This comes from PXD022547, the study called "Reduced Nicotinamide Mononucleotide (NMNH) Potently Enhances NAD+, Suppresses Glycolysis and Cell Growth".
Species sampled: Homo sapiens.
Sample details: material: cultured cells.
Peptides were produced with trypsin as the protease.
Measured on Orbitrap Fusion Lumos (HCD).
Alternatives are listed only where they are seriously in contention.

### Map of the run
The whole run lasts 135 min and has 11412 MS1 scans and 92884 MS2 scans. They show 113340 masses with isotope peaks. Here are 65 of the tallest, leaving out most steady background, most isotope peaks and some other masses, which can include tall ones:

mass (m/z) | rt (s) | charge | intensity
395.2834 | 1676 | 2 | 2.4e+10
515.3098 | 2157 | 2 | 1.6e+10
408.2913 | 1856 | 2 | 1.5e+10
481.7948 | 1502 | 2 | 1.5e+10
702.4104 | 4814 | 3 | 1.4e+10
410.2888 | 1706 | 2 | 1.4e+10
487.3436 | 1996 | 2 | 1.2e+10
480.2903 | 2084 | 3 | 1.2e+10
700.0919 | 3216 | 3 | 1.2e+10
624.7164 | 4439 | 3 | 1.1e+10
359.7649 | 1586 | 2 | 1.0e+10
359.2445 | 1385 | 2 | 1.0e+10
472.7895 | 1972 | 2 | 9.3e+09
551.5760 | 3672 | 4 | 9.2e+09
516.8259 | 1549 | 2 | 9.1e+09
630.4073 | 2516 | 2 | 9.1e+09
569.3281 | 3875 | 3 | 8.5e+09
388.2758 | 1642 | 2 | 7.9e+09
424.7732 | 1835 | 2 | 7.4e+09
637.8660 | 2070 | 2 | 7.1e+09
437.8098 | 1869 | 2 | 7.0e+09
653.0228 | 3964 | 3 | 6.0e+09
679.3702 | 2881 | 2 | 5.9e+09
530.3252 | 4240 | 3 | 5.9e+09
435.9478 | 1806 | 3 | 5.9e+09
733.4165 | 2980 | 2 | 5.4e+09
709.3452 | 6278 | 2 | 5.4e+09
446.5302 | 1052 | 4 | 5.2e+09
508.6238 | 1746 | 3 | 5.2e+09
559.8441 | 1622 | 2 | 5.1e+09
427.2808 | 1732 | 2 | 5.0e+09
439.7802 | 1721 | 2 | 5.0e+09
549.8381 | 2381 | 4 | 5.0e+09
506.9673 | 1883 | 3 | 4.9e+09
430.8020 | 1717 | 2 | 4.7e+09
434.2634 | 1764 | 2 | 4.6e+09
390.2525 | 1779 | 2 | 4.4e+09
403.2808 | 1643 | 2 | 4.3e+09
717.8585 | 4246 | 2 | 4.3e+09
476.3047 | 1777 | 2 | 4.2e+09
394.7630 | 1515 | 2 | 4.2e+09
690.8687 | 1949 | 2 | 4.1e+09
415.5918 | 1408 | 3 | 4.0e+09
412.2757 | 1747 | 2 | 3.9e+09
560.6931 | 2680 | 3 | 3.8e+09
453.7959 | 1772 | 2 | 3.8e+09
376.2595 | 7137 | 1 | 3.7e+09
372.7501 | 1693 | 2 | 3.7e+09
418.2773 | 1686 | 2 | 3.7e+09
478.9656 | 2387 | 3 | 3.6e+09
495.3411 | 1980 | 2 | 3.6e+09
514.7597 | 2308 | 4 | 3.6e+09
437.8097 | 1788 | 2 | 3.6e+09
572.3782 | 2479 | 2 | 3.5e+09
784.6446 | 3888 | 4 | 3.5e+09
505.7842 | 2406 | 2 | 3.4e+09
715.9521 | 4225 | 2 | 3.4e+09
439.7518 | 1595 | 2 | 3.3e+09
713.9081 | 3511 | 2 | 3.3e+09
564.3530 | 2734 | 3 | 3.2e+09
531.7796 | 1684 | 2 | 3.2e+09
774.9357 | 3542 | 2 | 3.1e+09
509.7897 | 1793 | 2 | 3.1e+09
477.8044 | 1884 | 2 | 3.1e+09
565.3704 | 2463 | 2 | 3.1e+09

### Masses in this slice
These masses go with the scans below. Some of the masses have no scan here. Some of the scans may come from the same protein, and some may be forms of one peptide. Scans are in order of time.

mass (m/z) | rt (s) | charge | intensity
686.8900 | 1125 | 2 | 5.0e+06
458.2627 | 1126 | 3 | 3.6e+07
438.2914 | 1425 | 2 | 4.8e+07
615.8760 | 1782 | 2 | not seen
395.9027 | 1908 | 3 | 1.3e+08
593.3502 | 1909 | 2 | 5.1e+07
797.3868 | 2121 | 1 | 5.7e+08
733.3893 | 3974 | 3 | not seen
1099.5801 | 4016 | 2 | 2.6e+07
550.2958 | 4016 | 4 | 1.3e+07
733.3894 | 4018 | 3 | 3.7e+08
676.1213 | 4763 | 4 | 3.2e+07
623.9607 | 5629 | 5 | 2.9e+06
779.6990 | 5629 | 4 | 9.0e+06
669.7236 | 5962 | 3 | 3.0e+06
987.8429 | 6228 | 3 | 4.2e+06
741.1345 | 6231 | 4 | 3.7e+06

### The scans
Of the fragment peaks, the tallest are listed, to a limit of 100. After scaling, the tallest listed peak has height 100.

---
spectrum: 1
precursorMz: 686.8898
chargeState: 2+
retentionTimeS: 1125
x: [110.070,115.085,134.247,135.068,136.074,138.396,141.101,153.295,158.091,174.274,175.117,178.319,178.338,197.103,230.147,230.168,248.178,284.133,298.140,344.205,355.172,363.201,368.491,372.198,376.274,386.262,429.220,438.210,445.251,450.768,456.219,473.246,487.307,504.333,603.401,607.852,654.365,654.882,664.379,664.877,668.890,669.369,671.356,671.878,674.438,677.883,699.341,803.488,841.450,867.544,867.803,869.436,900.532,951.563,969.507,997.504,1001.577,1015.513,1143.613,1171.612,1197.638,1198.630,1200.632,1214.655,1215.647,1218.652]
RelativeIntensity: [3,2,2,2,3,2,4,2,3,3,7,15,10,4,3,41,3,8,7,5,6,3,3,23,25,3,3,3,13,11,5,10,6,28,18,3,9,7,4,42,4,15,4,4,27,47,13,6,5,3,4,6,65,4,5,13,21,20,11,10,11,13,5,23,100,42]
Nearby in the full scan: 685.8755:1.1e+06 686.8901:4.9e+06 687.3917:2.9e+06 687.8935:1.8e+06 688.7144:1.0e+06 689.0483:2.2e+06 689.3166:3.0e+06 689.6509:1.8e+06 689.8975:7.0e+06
Proposed sequence: ASGRTPEAVQK(tmt) (prob. 0.99)
Source protein: Fatty acid synthase (FASN, P49327)
Peak assignments: intact tag (230.168) | internal PEA (298.140) | a4 (344.205) | b4-NH3 (355.172) | b4 (372.198) | y1 (376.274) | a5 (445.251) | y6++ (450.768) | b5-NH3 (456.219) | b5 (473.246) | y2-NH3 (487.307) | y2 (504.333) | y3 (603.401) | y9++ (607.852) | y4 (674.438) | parent-H2O++ (677.883) | b7 (699.341) | a9 (841.450) | b9 (869.436) | y6 (900.532) | a10 (969.507) | b10 (997.504) | y7 (1001.577)

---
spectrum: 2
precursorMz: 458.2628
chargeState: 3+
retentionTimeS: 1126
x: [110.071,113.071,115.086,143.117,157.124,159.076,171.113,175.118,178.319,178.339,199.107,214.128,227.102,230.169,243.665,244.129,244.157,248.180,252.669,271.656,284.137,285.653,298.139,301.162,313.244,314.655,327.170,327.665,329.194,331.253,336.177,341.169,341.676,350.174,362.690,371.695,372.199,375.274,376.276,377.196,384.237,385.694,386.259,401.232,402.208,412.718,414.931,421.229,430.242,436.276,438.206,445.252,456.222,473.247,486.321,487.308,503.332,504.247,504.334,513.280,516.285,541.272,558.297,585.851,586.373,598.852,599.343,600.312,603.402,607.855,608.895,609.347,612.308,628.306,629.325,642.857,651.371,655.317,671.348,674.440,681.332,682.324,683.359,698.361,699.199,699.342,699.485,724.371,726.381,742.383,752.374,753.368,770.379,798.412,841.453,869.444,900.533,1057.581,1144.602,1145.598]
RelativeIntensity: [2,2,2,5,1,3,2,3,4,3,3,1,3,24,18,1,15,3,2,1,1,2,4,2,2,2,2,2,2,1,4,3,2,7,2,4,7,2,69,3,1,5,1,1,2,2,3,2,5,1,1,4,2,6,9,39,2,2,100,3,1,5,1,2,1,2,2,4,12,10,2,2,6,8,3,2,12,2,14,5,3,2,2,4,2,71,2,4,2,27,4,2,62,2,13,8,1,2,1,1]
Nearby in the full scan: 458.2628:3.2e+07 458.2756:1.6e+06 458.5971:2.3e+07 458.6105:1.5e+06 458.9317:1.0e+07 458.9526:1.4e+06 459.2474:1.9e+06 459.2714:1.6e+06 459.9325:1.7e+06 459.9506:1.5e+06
The same neutral mass as scan 1, in a different charge state and at about the same time. The peaks in common include scan 1's b7, b9, y1, y2, y3, y4, y6 and y9++.
Proposed sequence: ASGRTPEAVQK(tmt) (prob. 0.99)
Source protein: Fatty acid synthase (FASN, P49327)
Peak assignments: internal AV-CO (143.117) | b2 (159.076) | internal AV (171.113) | internal TP (199.107) | internal GR (214.128) | internal PE (227.102) | intact tag (230.169) | y2-NH3++ (244.157) | y2++ (252.669) | b6++ (285.653) | internal PEA (298.139) | internal SGR (301.162) | b7-H2O++ (341.169) | b7++ (350.174) | b4 (372.199) | y1 (376.276) | b8++ (385.694) | internal SGRT (402.208) | a5 (445.252) | b5-NH3 (456.222) | b5 (473.247) | y2-H2O (486.321) | y2-NH3 (487.308) | y2 (504.334) | y3-NH3 (586.373) | y9-H2O++ (598.852) | y9-NH3++ (599.343) | y3 (603.402) | y9++ (607.855) | y10-NH3++ (642.857) | y10++ (651.371) | a7 (671.348) | y4 (674.440) | b7-H2O (681.332) | b7 (699.342) | a8 (742.383) | b8-H2O (752.374) | b8 (770.379) | a9 (841.453) | b9 (869.444) | y6 (900.533)

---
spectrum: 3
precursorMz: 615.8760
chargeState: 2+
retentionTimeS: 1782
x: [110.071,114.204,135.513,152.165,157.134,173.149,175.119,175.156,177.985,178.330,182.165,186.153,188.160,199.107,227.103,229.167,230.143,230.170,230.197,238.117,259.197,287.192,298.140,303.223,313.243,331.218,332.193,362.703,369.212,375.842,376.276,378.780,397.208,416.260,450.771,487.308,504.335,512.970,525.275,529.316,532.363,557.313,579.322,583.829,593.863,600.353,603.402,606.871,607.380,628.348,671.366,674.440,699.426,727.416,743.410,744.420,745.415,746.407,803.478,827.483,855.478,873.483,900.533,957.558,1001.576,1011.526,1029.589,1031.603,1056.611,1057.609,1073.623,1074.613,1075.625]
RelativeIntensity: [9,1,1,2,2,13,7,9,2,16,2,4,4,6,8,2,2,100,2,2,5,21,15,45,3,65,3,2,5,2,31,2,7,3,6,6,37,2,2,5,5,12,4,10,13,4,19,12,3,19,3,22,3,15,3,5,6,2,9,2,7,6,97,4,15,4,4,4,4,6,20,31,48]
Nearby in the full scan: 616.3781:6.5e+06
Against scan 1, the neutral mass is about 142.03 Da lighter. Recurring here: scan 1's y1, y2, y3, y4, y6 and y6++. Shifted by that mass: that scan's b5 to 331.218 (b1 here), b7 to 557.313 (b3 here), b9 to 727.416 (b5 here), b10 to 855.478 (b6 here).
Proposed sequence: (tmt)-TPEAVQK(tmt) (prob. 0.99)
Source protein: Fatty acid synthase (FASN, P49327)
Peak assignments: internal PE-CO (199.107) | internal PE (227.103) | intact tag (230.170) | internal PEA (298.140) | a1 (303.223) | b1 (331.218) | y1 (376.276) | internal PEAV (397.208) | y6++ (450.771) | y2-NH3 (487.308) | y2 (504.335) | a3 (529.316) | b3 (557.313) | a4 (600.353) | y3 (603.402) | parent-H2O++ (606.871) | b4 (628.348) | y4 (674.440) | a5 (699.426) | b5 (727.416) | y5 (803.478) | a6 (827.483) | b6 (855.478) | y6 (900.533)

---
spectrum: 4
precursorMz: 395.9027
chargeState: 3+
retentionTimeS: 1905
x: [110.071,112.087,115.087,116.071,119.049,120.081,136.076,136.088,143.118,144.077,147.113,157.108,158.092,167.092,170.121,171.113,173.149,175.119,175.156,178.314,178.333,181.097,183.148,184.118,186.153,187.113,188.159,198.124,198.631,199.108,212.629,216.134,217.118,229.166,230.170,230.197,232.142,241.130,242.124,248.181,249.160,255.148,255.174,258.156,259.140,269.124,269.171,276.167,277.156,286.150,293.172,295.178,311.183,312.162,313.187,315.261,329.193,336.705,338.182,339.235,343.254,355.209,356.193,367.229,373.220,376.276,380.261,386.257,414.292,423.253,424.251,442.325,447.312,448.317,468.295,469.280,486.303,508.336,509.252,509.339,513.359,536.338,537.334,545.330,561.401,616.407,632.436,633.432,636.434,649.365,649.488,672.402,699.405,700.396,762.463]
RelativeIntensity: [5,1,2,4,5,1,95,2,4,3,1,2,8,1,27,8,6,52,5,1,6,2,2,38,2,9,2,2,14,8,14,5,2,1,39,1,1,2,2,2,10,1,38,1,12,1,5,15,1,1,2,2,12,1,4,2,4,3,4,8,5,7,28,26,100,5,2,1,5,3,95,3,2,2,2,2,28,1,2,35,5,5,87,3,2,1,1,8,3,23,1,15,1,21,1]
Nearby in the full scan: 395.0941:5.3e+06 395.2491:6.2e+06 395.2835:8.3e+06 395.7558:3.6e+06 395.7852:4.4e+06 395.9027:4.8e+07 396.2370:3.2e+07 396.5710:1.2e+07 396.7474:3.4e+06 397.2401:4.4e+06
Proposed sequence: (tmt)-HGLYLPTR (prob. 0.99)
Source protein: Fatty acid synthase (FASN, P49327)
Peak assignments: Imm-H (110.071) | Imm-R-NH3 (112.087) | Imm-Y (136.076) | internal GL-CO (143.118) | y1-H2O (157.108) | y1-NH3 (158.092) | internal GL (171.113) | y1 (175.119) | internal PT-H2O (181.097) | b1++ (184.118) | y3++ (187.113) | internal PT (199.108) | b2++ (212.629) | intact tag (230.170) | internal LY-CO (249.160) | y2-H2O (258.156) | y2-NH3 (259.140) | b3++ (269.171) | y2 (276.167) | internal LY (277.156) | a1 (339.235) | y3-H2O (355.209) | y3-NH3 (356.193) | b1 (367.229) | y3 (373.220) | b2 (424.251) | y4-H2O (468.295) | y4-NH3 (469.280) | y4 (486.303) | a3 (509.339) | b3 (537.334) | y5 (649.365) | a4 (672.402) | b4 (700.396)

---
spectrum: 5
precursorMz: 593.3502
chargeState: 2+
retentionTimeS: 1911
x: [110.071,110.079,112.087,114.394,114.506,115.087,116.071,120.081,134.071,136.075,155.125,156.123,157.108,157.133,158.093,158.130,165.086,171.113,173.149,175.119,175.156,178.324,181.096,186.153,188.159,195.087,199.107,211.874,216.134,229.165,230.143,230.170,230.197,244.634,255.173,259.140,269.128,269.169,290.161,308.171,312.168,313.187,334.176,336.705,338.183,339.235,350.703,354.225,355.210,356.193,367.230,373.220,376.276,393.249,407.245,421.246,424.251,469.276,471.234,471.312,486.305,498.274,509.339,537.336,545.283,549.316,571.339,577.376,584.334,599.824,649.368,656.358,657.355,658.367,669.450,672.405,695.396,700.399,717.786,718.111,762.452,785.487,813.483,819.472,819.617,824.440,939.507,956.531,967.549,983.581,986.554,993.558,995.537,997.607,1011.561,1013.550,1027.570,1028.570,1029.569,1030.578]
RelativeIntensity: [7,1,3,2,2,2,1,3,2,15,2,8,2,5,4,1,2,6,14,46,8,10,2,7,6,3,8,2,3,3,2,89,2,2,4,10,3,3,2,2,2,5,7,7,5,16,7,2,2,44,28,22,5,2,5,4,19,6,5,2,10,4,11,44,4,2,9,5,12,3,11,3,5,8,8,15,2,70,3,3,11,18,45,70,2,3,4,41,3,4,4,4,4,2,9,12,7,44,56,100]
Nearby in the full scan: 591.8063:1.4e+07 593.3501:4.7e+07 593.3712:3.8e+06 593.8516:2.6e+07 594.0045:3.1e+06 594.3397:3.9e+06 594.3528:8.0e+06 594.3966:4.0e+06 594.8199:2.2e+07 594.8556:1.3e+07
Same neutral mass as scan 4, at another charge and at about the same time. The peaks in common include scan 4's b1, b2, b3, b4, y1, y3, y4 and y5.
Proposed sequence: (tmt)-HGLYLPTR (prob. 0.99)
Source protein: Fatty acid synthase (FASN, P49327)
Peak assignments: Imm-H (110.071) | Imm-R-NH3 (112.087) | Imm-Y (136.075) | y1-H2O (157.108) | y1-NH3 (158.093) | internal GL (171.113) | y1 (175.119) | internal PT-H2O (181.096) | internal PT (199.107) | intact tag (230.170) | y2-NH3 (259.140) | internal GLY (334.176) | a1 (339.235) | b4++ (350.703) | y3-H2O (355.210) | y3-NH3 (356.193) | b1 (367.230) | y3 (373.220) | b5++ (407.245) | b2 (424.251) | y4-NH3 (469.276) | y4 (486.305) | a3 (509.339) | b3 (537.336) | y5 (649.368) | a4 (672.405) | b4 (700.399) | y6 (762.452) | a5 (785.487) | b5 (813.483) | y7 (819.472)

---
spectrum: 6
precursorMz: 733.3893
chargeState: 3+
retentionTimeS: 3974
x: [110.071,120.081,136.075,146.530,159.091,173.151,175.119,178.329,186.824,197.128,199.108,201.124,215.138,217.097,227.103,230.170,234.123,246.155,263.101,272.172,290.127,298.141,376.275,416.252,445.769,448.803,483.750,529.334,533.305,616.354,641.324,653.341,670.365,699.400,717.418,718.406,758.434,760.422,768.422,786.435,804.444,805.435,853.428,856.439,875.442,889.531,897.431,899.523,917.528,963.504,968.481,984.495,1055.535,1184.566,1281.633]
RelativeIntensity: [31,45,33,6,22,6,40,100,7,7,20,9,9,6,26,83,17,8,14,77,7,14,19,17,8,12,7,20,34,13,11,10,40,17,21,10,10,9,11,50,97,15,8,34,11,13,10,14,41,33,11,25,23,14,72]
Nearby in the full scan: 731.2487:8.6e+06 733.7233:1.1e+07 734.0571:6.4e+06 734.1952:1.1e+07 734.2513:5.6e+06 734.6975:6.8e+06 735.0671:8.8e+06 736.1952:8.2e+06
Proposed sequence: (tmt)-WLSTSIPEAQWHSSLAR (prob. 0.99)
Source protein: Fatty acid synthase (FASN, P49327)
Peak assignments: Imm-H (110.071) | Imm-W (159.091) | y1 (175.119) | internal PE-CO (199.108) | internal LS (201.124) | internal PE (227.103) | intact tag (230.170) | y2 (246.155) | internal PEA (298.141) | b1 (416.252) | y8-H2O++ (483.750) | b2 (529.334) | y5 (533.305) | b3 (616.354) | y11++ (641.324) | y6-NH3 (653.341) | y6 (670.365) | b4-H2O (699.400) | b4 (717.418) | b5-H2O (786.435) | b5 (804.444) | y7 (856.439) | a6 (889.531) | b6-H2O (899.523) | b6 (917.528) | b15-NH3++ (968.481) | y8 (984.495) | y9 (1055.535) | y10 (1184.566) | y11 (1281.633)

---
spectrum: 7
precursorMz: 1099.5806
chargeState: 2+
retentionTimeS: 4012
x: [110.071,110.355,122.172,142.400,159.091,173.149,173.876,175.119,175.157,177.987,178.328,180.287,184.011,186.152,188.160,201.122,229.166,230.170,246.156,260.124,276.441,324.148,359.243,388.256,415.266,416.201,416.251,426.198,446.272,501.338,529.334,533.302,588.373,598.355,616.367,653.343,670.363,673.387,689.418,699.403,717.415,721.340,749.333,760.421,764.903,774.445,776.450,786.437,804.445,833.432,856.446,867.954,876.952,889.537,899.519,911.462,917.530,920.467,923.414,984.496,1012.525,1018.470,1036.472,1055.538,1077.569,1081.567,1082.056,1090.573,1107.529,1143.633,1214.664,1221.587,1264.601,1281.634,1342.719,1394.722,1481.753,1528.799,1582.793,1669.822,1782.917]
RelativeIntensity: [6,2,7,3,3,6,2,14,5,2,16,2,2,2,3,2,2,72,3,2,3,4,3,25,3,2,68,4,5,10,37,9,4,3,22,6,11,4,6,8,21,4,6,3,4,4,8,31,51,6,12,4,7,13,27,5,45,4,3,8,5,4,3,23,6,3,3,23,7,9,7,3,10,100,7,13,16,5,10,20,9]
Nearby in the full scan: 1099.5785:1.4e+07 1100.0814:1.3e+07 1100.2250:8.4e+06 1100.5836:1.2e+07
Same neutral mass as scan 6, at another charge. The peaks in common include that scan's y1, y2, y5, y6, y7, y8, y9 and y11.
Proposed sequence: (tmt)-WLSTSIPEAQWHSSLAR (prob. 0.99)
Source protein: Fatty acid synthase (FASN, P49327)
Peak assignments: Imm-H (110.071) | Imm-W (159.091) | y1 (175.119) | internal LS (201.122) | intact tag (230.170) | y2 (246.156) | internal WH (324.148) | y3 (359.243) | a1 (388.256) | b1 (416.251) | internal PEAQ (426.198) | y4 (446.272) | a2 (501.338) | b2 (529.334) | y5 (533.302) | a3 (588.373) | b3-H2O (598.355) | b3 (616.367) | y6-NH3 (653.343) | y6 (670.363) | a4 (689.418) | b4-H2O (699.403) | b4 (717.415) | internal PEAQWH (749.333) | a5 (776.450) | b5-H2O (786.437) | b5 (804.445) | b12++ (833.432) | y7 (856.446) | b13-H2O++ (867.954) | b13++ (876.952) | a6 (889.537) | b6-H2O (899.519) | b14-H2O++ (911.462) | b6 (917.530) | b14++ (920.467) | y8 (984.496) | b16++ (1012.525) | y9 (1055.538) | parent-H2O++ (1090.573) | b8 (1143.633) | b9 (1214.664) | y11-NH3 (1264.601) | y11 (1281.634) | b10 (1342.719) | y12 (1394.722) | y13 (1481.753) | b11 (1528.799) | y14 (1582.793) | y15 (1669.822) | y16 (1782.917)

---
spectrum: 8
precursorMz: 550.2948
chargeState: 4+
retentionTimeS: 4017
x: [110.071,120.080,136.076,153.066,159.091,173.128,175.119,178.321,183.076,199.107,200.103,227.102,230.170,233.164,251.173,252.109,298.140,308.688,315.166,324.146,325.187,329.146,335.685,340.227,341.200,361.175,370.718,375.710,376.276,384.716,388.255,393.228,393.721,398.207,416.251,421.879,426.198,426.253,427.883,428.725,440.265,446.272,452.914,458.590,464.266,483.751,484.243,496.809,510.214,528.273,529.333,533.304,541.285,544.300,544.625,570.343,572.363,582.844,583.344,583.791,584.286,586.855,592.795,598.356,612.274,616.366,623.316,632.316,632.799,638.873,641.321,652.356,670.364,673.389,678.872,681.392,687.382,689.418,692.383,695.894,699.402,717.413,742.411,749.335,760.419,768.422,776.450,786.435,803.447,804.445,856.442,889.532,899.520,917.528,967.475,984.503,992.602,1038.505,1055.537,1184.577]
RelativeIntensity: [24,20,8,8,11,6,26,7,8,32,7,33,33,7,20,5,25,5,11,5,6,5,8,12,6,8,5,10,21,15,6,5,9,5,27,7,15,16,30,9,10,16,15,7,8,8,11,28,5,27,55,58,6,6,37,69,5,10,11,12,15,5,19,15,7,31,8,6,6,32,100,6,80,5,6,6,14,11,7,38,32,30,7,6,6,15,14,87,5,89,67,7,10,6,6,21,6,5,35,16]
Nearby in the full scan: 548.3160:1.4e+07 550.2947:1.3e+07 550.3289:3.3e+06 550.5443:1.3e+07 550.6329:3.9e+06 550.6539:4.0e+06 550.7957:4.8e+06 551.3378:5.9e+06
Same neutral mass as scan 7, at another charge and at about the same time. Shared peaks include that scan's b6, y1, y4, y5, y6, y7, y8 and y9.
Proposed sequence: (tmt)-WLSTSIPEAQWHSSLAR (prob. 0.99)
Source protein: Fatty acid synthase (FASN, P49327)
Peak assignments: Imm-H (110.071) | Imm-W (159.091) | y1 (175.119) | internal PE-CO (199.107) | internal AQ (200.103) | internal PE (227.102) | intact tag (230.170) | internal PEA (298.140) | internal WH (324.146) | internal EAQ (329.146) | y6++ (335.685) | a1 (388.255) | b1 (416.251) | internal PEAQ (426.198) | y11+++ (427.883) | y7++ (428.725) | y4 (446.272) | y8-H2O++ (483.751) | y8-NH3++ (484.243) | y9++ (528.273) | b2 (529.333) | y5 (533.304) | y10-H2O++ (583.791) | y10-NH3++ (584.286) | y10++ (592.795) | b3-H2O (598.356) | internal PEAQW (612.274) | b3 (616.366) | y11-H2O++ (632.316) | y11++ (641.321) | y6-H2O (652.356) | y6 (670.364) | a4 (689.418) | b4-H2O (699.402) | b4 (717.413) | internal PEAQWH (749.335) | a5 (776.450) | b5-H2O (786.435) | b5 (804.445) | y7 (856.442) | a6 (889.532) | b6-H2O (899.520) | b6 (917.528) | y8-NH3 (967.475) | y8 (984.503) | y9-NH3 (1038.505) | y9 (1055.537) | y10 (1184.577)

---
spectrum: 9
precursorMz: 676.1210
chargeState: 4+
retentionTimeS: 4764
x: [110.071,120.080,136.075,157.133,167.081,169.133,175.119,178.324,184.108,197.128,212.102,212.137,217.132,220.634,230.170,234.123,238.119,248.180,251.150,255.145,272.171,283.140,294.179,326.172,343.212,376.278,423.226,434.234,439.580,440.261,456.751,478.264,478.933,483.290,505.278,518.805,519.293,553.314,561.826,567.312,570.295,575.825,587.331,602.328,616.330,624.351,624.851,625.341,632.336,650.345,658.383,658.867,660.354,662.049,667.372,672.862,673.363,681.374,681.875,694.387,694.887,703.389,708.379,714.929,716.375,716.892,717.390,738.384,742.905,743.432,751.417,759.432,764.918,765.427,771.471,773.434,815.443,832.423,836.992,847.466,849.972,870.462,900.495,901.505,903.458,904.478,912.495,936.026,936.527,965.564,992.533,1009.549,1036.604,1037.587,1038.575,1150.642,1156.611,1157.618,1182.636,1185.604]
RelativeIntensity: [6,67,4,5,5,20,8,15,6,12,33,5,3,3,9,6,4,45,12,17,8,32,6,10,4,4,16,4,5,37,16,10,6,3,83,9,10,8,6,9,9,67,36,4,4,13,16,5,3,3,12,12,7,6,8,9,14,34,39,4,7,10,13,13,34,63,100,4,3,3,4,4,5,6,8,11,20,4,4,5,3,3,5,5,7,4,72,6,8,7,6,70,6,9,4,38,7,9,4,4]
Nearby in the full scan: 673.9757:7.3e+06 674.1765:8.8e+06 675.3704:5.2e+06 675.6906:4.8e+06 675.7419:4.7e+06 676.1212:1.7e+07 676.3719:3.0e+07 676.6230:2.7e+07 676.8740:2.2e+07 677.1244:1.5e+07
Proposed sequence: (tmt)-LHLSGIDANPNALFPPVEFPAPR (prob. 0.99)
Source protein: Fatty acid synthase (FASN, P49327)
Peak assignments: Imm-H (110.071) | Imm-F (120.080) | internal PV-CO (169.133) | y1 (175.119) | internal NP-CO (184.108) | internal PV (197.128) | internal NP (212.102) | y4++ (220.634) | intact tag (230.170) | internal HL (251.150) | y2-NH3 (255.145) | y2 (272.171) | internal ANP (283.140) | internal PPV (294.179) | internal PVE (326.172) | y3 (343.212) | internal PPVE (423.226) | y4 (440.261) | y8++ (456.751) | b7++ (483.290) | y9++ (505.278) | b8++ (518.805) | b9-NH3++ (567.312) | internal PPVEF (570.295) | b9++ (575.825) | y5 (587.331) | b10++ (624.351) | b10++ isotope (624.851) | b11-NH3++ (672.862) | b11-NH3++ isotope (673.363) | b11++ (681.374) | b11++ isotope (681.875) | b12-NH3++ (708.379) | y6 (716.375) | b12++ (716.892) | b12++ isotope (717.390) | b13-NH3++ (764.918) | b13++ (773.434) | y7 (815.443) | y8 (912.495) | b7 (965.564) | y9 (1009.549) | b8 (1036.604) | b9 (1150.642) | y10 (1156.611) | y10 isotope (1157.618)

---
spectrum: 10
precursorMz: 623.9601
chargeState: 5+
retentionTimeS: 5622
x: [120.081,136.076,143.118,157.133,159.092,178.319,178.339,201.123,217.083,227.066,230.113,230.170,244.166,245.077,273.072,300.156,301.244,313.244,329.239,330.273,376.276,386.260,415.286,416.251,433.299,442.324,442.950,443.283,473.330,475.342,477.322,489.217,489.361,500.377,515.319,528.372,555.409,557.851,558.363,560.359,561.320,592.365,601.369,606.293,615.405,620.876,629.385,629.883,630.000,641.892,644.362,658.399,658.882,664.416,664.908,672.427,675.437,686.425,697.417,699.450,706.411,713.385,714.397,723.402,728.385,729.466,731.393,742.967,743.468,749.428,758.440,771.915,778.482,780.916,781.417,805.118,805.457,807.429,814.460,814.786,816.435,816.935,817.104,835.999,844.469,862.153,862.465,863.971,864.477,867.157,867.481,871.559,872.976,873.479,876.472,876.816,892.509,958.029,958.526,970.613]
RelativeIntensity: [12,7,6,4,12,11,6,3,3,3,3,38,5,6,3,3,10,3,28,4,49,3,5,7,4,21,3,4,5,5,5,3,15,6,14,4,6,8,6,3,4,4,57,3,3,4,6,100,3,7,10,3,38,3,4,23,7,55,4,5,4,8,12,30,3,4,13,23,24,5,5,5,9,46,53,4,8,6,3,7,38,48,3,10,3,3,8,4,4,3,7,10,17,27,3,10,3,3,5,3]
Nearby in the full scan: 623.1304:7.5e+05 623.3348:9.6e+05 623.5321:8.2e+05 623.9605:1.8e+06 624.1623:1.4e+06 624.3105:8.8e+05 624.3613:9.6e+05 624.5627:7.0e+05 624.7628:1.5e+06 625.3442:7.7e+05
Proposed sequence: (tmt)-WVESLK(tmt)GILADEDSSRPVWLK(tmt) (prob. 0.99)
Source protein: Fatty acid synthase (FASN, P49327)
Peak assignments: Imm-W (159.092) | internal SL (201.123) | internal ES (217.083) | internal DE-H2O (227.066) | intact tag (230.170) | internal DE (245.077) | internal LAD (300.156) | y1 (376.276) | internal K(tmt)G (415.286) | b1 (416.251) | y2 (489.361) | b2 (515.319) | internal LK(tmt)G (528.372) | y7++ (557.851) | b6-H2O++ (592.365) | b6++ (601.369) | internal SLK(tmt)G (615.405) | b7-H2O++ (620.876) | b7++ (629.883) | b3 (644.362) | y9++ (658.882) | y3 (675.437) | b8++ (686.425) | b4-H2O (713.385) | y10-H2O++ (714.397) | y10++ (723.402) | b4 (731.393) | b9++ (742.967) | b9++ isotope (743.468) | y11-H2O++ (771.915) | b10++ (778.482) | y11++ (780.916) | y11++ isotope (781.417) | y12-H2O++ (807.429) | b18+++ (814.460) | y12++ (816.435) | y12++ isotope (816.935) | b11++ (835.999) | y13-H2O++ (863.971) | y13-H2O++ isotope (864.477) | y5 (871.559) | y13++ (872.976) | y13++ isotope (873.479) | b19+++ (876.472) | b13++ (958.029) | b13++ isotope (958.526)

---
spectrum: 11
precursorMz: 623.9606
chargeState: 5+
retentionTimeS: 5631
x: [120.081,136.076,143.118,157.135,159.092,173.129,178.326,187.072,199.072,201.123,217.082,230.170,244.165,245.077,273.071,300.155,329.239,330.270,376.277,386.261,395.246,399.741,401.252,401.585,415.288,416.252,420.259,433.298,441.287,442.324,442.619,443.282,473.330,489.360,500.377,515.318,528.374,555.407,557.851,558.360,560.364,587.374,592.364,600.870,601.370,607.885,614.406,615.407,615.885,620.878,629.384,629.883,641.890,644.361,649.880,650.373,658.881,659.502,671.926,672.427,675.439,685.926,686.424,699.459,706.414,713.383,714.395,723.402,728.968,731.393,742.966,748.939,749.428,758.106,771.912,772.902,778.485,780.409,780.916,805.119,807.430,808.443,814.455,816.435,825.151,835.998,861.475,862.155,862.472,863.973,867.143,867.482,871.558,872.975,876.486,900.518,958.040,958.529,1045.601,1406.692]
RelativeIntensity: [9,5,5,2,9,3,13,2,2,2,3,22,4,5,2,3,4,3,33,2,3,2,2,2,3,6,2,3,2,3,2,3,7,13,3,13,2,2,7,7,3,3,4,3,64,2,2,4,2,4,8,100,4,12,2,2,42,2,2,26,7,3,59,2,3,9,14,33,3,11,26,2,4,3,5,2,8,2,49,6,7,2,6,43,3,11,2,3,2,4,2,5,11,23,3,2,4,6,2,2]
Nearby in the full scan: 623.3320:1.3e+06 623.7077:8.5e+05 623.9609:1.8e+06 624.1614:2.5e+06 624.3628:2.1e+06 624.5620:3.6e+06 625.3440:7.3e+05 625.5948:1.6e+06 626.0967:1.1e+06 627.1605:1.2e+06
Same precursor as scan 10 and at about the same time. Shared peaks include scan 10's y3, y5, y7++, y9++, y10++, y11++, y12++ and y13++.
Proposed sequence: (tmt)-WVESLK(tmt)GILADEDSSRPVWLK(tmt) (prob. 0.99)
Source protein: Fatty acid synthase (FASN, P49327)
Peak assignments: Imm-W (159.092) | internal SL-CO (173.129) | internal AD (187.072) | internal ES-H2O (199.072) | internal SL (201.123) | internal ES (217.082) | intact tag (230.170) | internal DE (245.077) | internal LAD (300.155) | y1 (376.277) | internal K(tmt)G (415.288) | b1 (416.252) | y2 (489.360) | b2 (515.318) | internal LK(tmt)G (528.374) | y7++ (557.851) | b6-H2O++ (592.364) | b6++ (601.370) | internal SLK(tmt)G (615.407) | b7-H2O++ (620.878) | b7++ (629.883) | b3 (644.361) | y9-H2O++ (649.880) | y9-NH3++ (650.373) | y9++ (658.881) | y3 (675.439) | b8++ (686.424) | b4-H2O (713.383) | y10-H2O++ (714.395) | y10++ (723.402) | b4 (731.393) | b9++ (742.966) | y16+++ (758.106) | y11-H2O++ (771.912) | b10++ (778.485) | y11++ (780.916) | y12-H2O++ (807.430) | b18+++ (814.455) | y12++ (816.435) | b11++ (835.998) | y13-H2O++ (863.973) | y5 (871.558) | y13++ (872.975) | b19+++ (876.486) | b12++ (900.518) | b13++ (958.040)

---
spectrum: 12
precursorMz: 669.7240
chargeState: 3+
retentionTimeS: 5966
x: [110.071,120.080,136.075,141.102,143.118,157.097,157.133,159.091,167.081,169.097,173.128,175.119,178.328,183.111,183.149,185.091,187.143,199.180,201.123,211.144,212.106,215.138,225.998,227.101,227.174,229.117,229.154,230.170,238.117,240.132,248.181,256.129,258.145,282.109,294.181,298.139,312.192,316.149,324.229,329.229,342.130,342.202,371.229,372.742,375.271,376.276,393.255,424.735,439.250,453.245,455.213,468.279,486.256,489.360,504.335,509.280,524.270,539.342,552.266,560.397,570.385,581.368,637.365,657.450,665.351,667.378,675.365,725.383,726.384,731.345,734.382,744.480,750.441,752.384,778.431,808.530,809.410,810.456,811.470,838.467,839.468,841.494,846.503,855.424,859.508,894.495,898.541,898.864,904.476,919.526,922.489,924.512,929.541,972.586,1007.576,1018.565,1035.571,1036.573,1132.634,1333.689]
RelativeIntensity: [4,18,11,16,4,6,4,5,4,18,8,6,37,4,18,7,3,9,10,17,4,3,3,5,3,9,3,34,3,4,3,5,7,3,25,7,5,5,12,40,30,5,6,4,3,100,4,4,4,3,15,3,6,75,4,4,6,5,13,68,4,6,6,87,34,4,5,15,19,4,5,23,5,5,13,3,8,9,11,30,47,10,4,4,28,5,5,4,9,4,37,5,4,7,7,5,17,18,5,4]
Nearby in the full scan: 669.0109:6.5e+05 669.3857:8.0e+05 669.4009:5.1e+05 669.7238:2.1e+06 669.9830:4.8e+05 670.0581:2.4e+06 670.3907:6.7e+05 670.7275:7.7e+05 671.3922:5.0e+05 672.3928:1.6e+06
Proposed sequence: LPEDPLLSGLLDSPALK(tmt) (prob. 0.99)
Source protein: Fatty acid synthase (FASN, P49327)
Peak assignments: internal PA-CO (141.102) | internal SP-CO (157.097) | internal SP-H2O (167.081) | internal PA (169.097) | internal LS-CO (173.128) | internal LS-H2O (183.111) | a2 (183.149) | internal SP (185.091) | internal LL-CO (199.180) | internal LS (201.123) | b2 (211.144) | internal PE (227.101) | internal LL (227.174) | internal LD (229.117) | intact tag (230.170) | internal SPA-H2O (238.117) | internal LSG-H2O (240.132) | internal SPA (256.129) | internal LSG (258.145) | internal LDS-H2O (298.139) | a3 (312.192) | internal LDS (316.149) | internal PLL (324.229) | y4++ (329.229) | internal PED (342.130) | internal LLD (342.202) | internal LLSG (371.229) | y5++ (372.742) | y1 (376.276) | b4 (455.213) | internal PLLSG (468.279) | y2 (489.360) | a5 (524.270) | b5 (552.266) | y3 (560.397) | internal PLLSGL (581.368) | y4 (657.450) | b6 (665.351) | y5 (744.480) | a7 (750.441) | b7 (778.431) | y6-H2O (841.494) | y6 (859.508) | a9 (894.495) | b9-H2O (904.476) | b9 (922.489) | y7 (972.586) | a10 (1007.576) | b10 (1035.571) | b10 isotope (1036.573)

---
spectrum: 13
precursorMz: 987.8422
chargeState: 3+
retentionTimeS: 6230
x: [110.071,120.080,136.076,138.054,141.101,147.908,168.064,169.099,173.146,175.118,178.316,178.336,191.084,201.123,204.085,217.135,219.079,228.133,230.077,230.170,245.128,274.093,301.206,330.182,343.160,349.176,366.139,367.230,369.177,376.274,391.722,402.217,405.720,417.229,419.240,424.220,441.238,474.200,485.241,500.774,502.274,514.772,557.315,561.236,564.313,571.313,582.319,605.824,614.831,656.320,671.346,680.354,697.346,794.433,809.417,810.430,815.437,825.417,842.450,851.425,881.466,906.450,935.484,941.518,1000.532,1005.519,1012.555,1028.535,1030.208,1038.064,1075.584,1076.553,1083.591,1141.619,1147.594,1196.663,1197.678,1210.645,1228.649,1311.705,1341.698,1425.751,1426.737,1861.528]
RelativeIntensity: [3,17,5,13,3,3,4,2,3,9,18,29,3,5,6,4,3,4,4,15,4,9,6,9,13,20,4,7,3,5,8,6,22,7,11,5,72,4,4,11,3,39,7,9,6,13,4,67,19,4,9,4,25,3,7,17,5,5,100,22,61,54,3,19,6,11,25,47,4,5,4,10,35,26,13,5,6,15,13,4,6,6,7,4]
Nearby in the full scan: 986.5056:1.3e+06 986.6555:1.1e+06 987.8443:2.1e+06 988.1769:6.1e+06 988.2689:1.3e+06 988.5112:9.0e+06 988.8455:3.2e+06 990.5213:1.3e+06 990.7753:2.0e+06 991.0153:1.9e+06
Proposed sequence: (tmt)-HSQDLAFLSMLNDIAAVPATAM(ox)PFR (prob. 0.99)
Source protein: Fatty acid synthase (FASN, P49327)
Peak assignments: Imm-H (110.071) | Imm-F (120.080) | y1 (175.118) | internal SM-CO (191.084) | internal LS (201.123) | internal PF-CO (217.135) | internal SM (219.079) | internal LN (228.133) | internal ND (230.077) | intact tag (230.170) | internal PF (245.128) | internal LND (343.160) | b4++ (349.176) | b1 (367.230) | y3-NH3 (402.217) | b5++ (405.720) | y3 (419.240) | b6++ (441.238) | internal MLND (474.200) | y4-CH4SO (502.274) | b7++ (514.772) | b3-H2O (564.313) | b8++ (571.313) | b3 (582.319) | b9-H2O++ (605.824) | b9++ (614.831) | b10-H2O++ (671.346) | b10++ (680.354) | b4 (697.346) | b5 (810.430) | y8-CH4SO (842.450) | b13++ (851.425) | b6 (881.466) | y8 (906.450) | y9-CH4SO (941.518) | y9 (1005.519) | y10-CH4SO (1012.555) | b7 (1028.535) | y10 (1076.553) | y11-CH4SO (1083.591) | b8 (1141.619) | y11 (1147.594) | b9-H2O (1210.645) | b9 (1228.649) | y13-CH4SO (1311.705) | y14-CH4SO (1425.751)

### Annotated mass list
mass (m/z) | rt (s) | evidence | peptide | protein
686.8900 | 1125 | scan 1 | ASGRTPEAVQK(tmt) | FASN
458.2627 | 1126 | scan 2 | ASGRTPEAVQK(tmt) | FASN
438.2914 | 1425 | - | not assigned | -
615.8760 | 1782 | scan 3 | (tmt)-TPEAVQK(tmt) | FASN
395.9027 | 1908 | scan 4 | (tmt)-HGLYLPTR | FASN
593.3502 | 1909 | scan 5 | (tmt)-HGLYLPTR | FASN
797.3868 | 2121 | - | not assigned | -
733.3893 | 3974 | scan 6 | (tmt)-WLSTSIPEAQWHSSLAR | FASN
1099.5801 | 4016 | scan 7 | (tmt)-WLSTSIPEAQWHSSLAR | FASN
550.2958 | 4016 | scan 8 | (tmt)-WLSTSIPEAQWHSSLAR | FASN
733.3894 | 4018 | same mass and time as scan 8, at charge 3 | (tmt)-WLSTSIPEAQWHSSLAR | FASN
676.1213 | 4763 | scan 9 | (tmt)-LHLSGIDANPNALFPPVEFPAPR | FASN
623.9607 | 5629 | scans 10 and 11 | (tmt)-WVESLK(tmt)GILADEDSSRPVWLK(tmt) | FASN
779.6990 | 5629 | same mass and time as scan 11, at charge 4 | (tmt)-WVESLK(tmt)GILADEDSSRPVWLK(tmt) | FASN
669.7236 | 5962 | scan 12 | LPEDPLLSGLLDSPALK(tmt) | FASN
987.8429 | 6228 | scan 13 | (tmt)-HSQDLAFLSMLNDIAAVPATAM(ox)PFR | FASN
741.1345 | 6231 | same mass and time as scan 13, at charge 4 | (tmt)-HSQDLAFLSMLNDIAAVPATAM(ox)PFR | FASN

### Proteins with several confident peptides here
- Scans 1, 2, 3, 4, 5, 6, 7, 8, 9, 10, 11, 12 and 13: 8 peptides of Fatty acid synthase (FASN, P49327). These scans cover residues 426-436, 444-468, 712-728, 803-825, 1044-1051, 1209-1225 and 1424-1444 of its 2511 residues.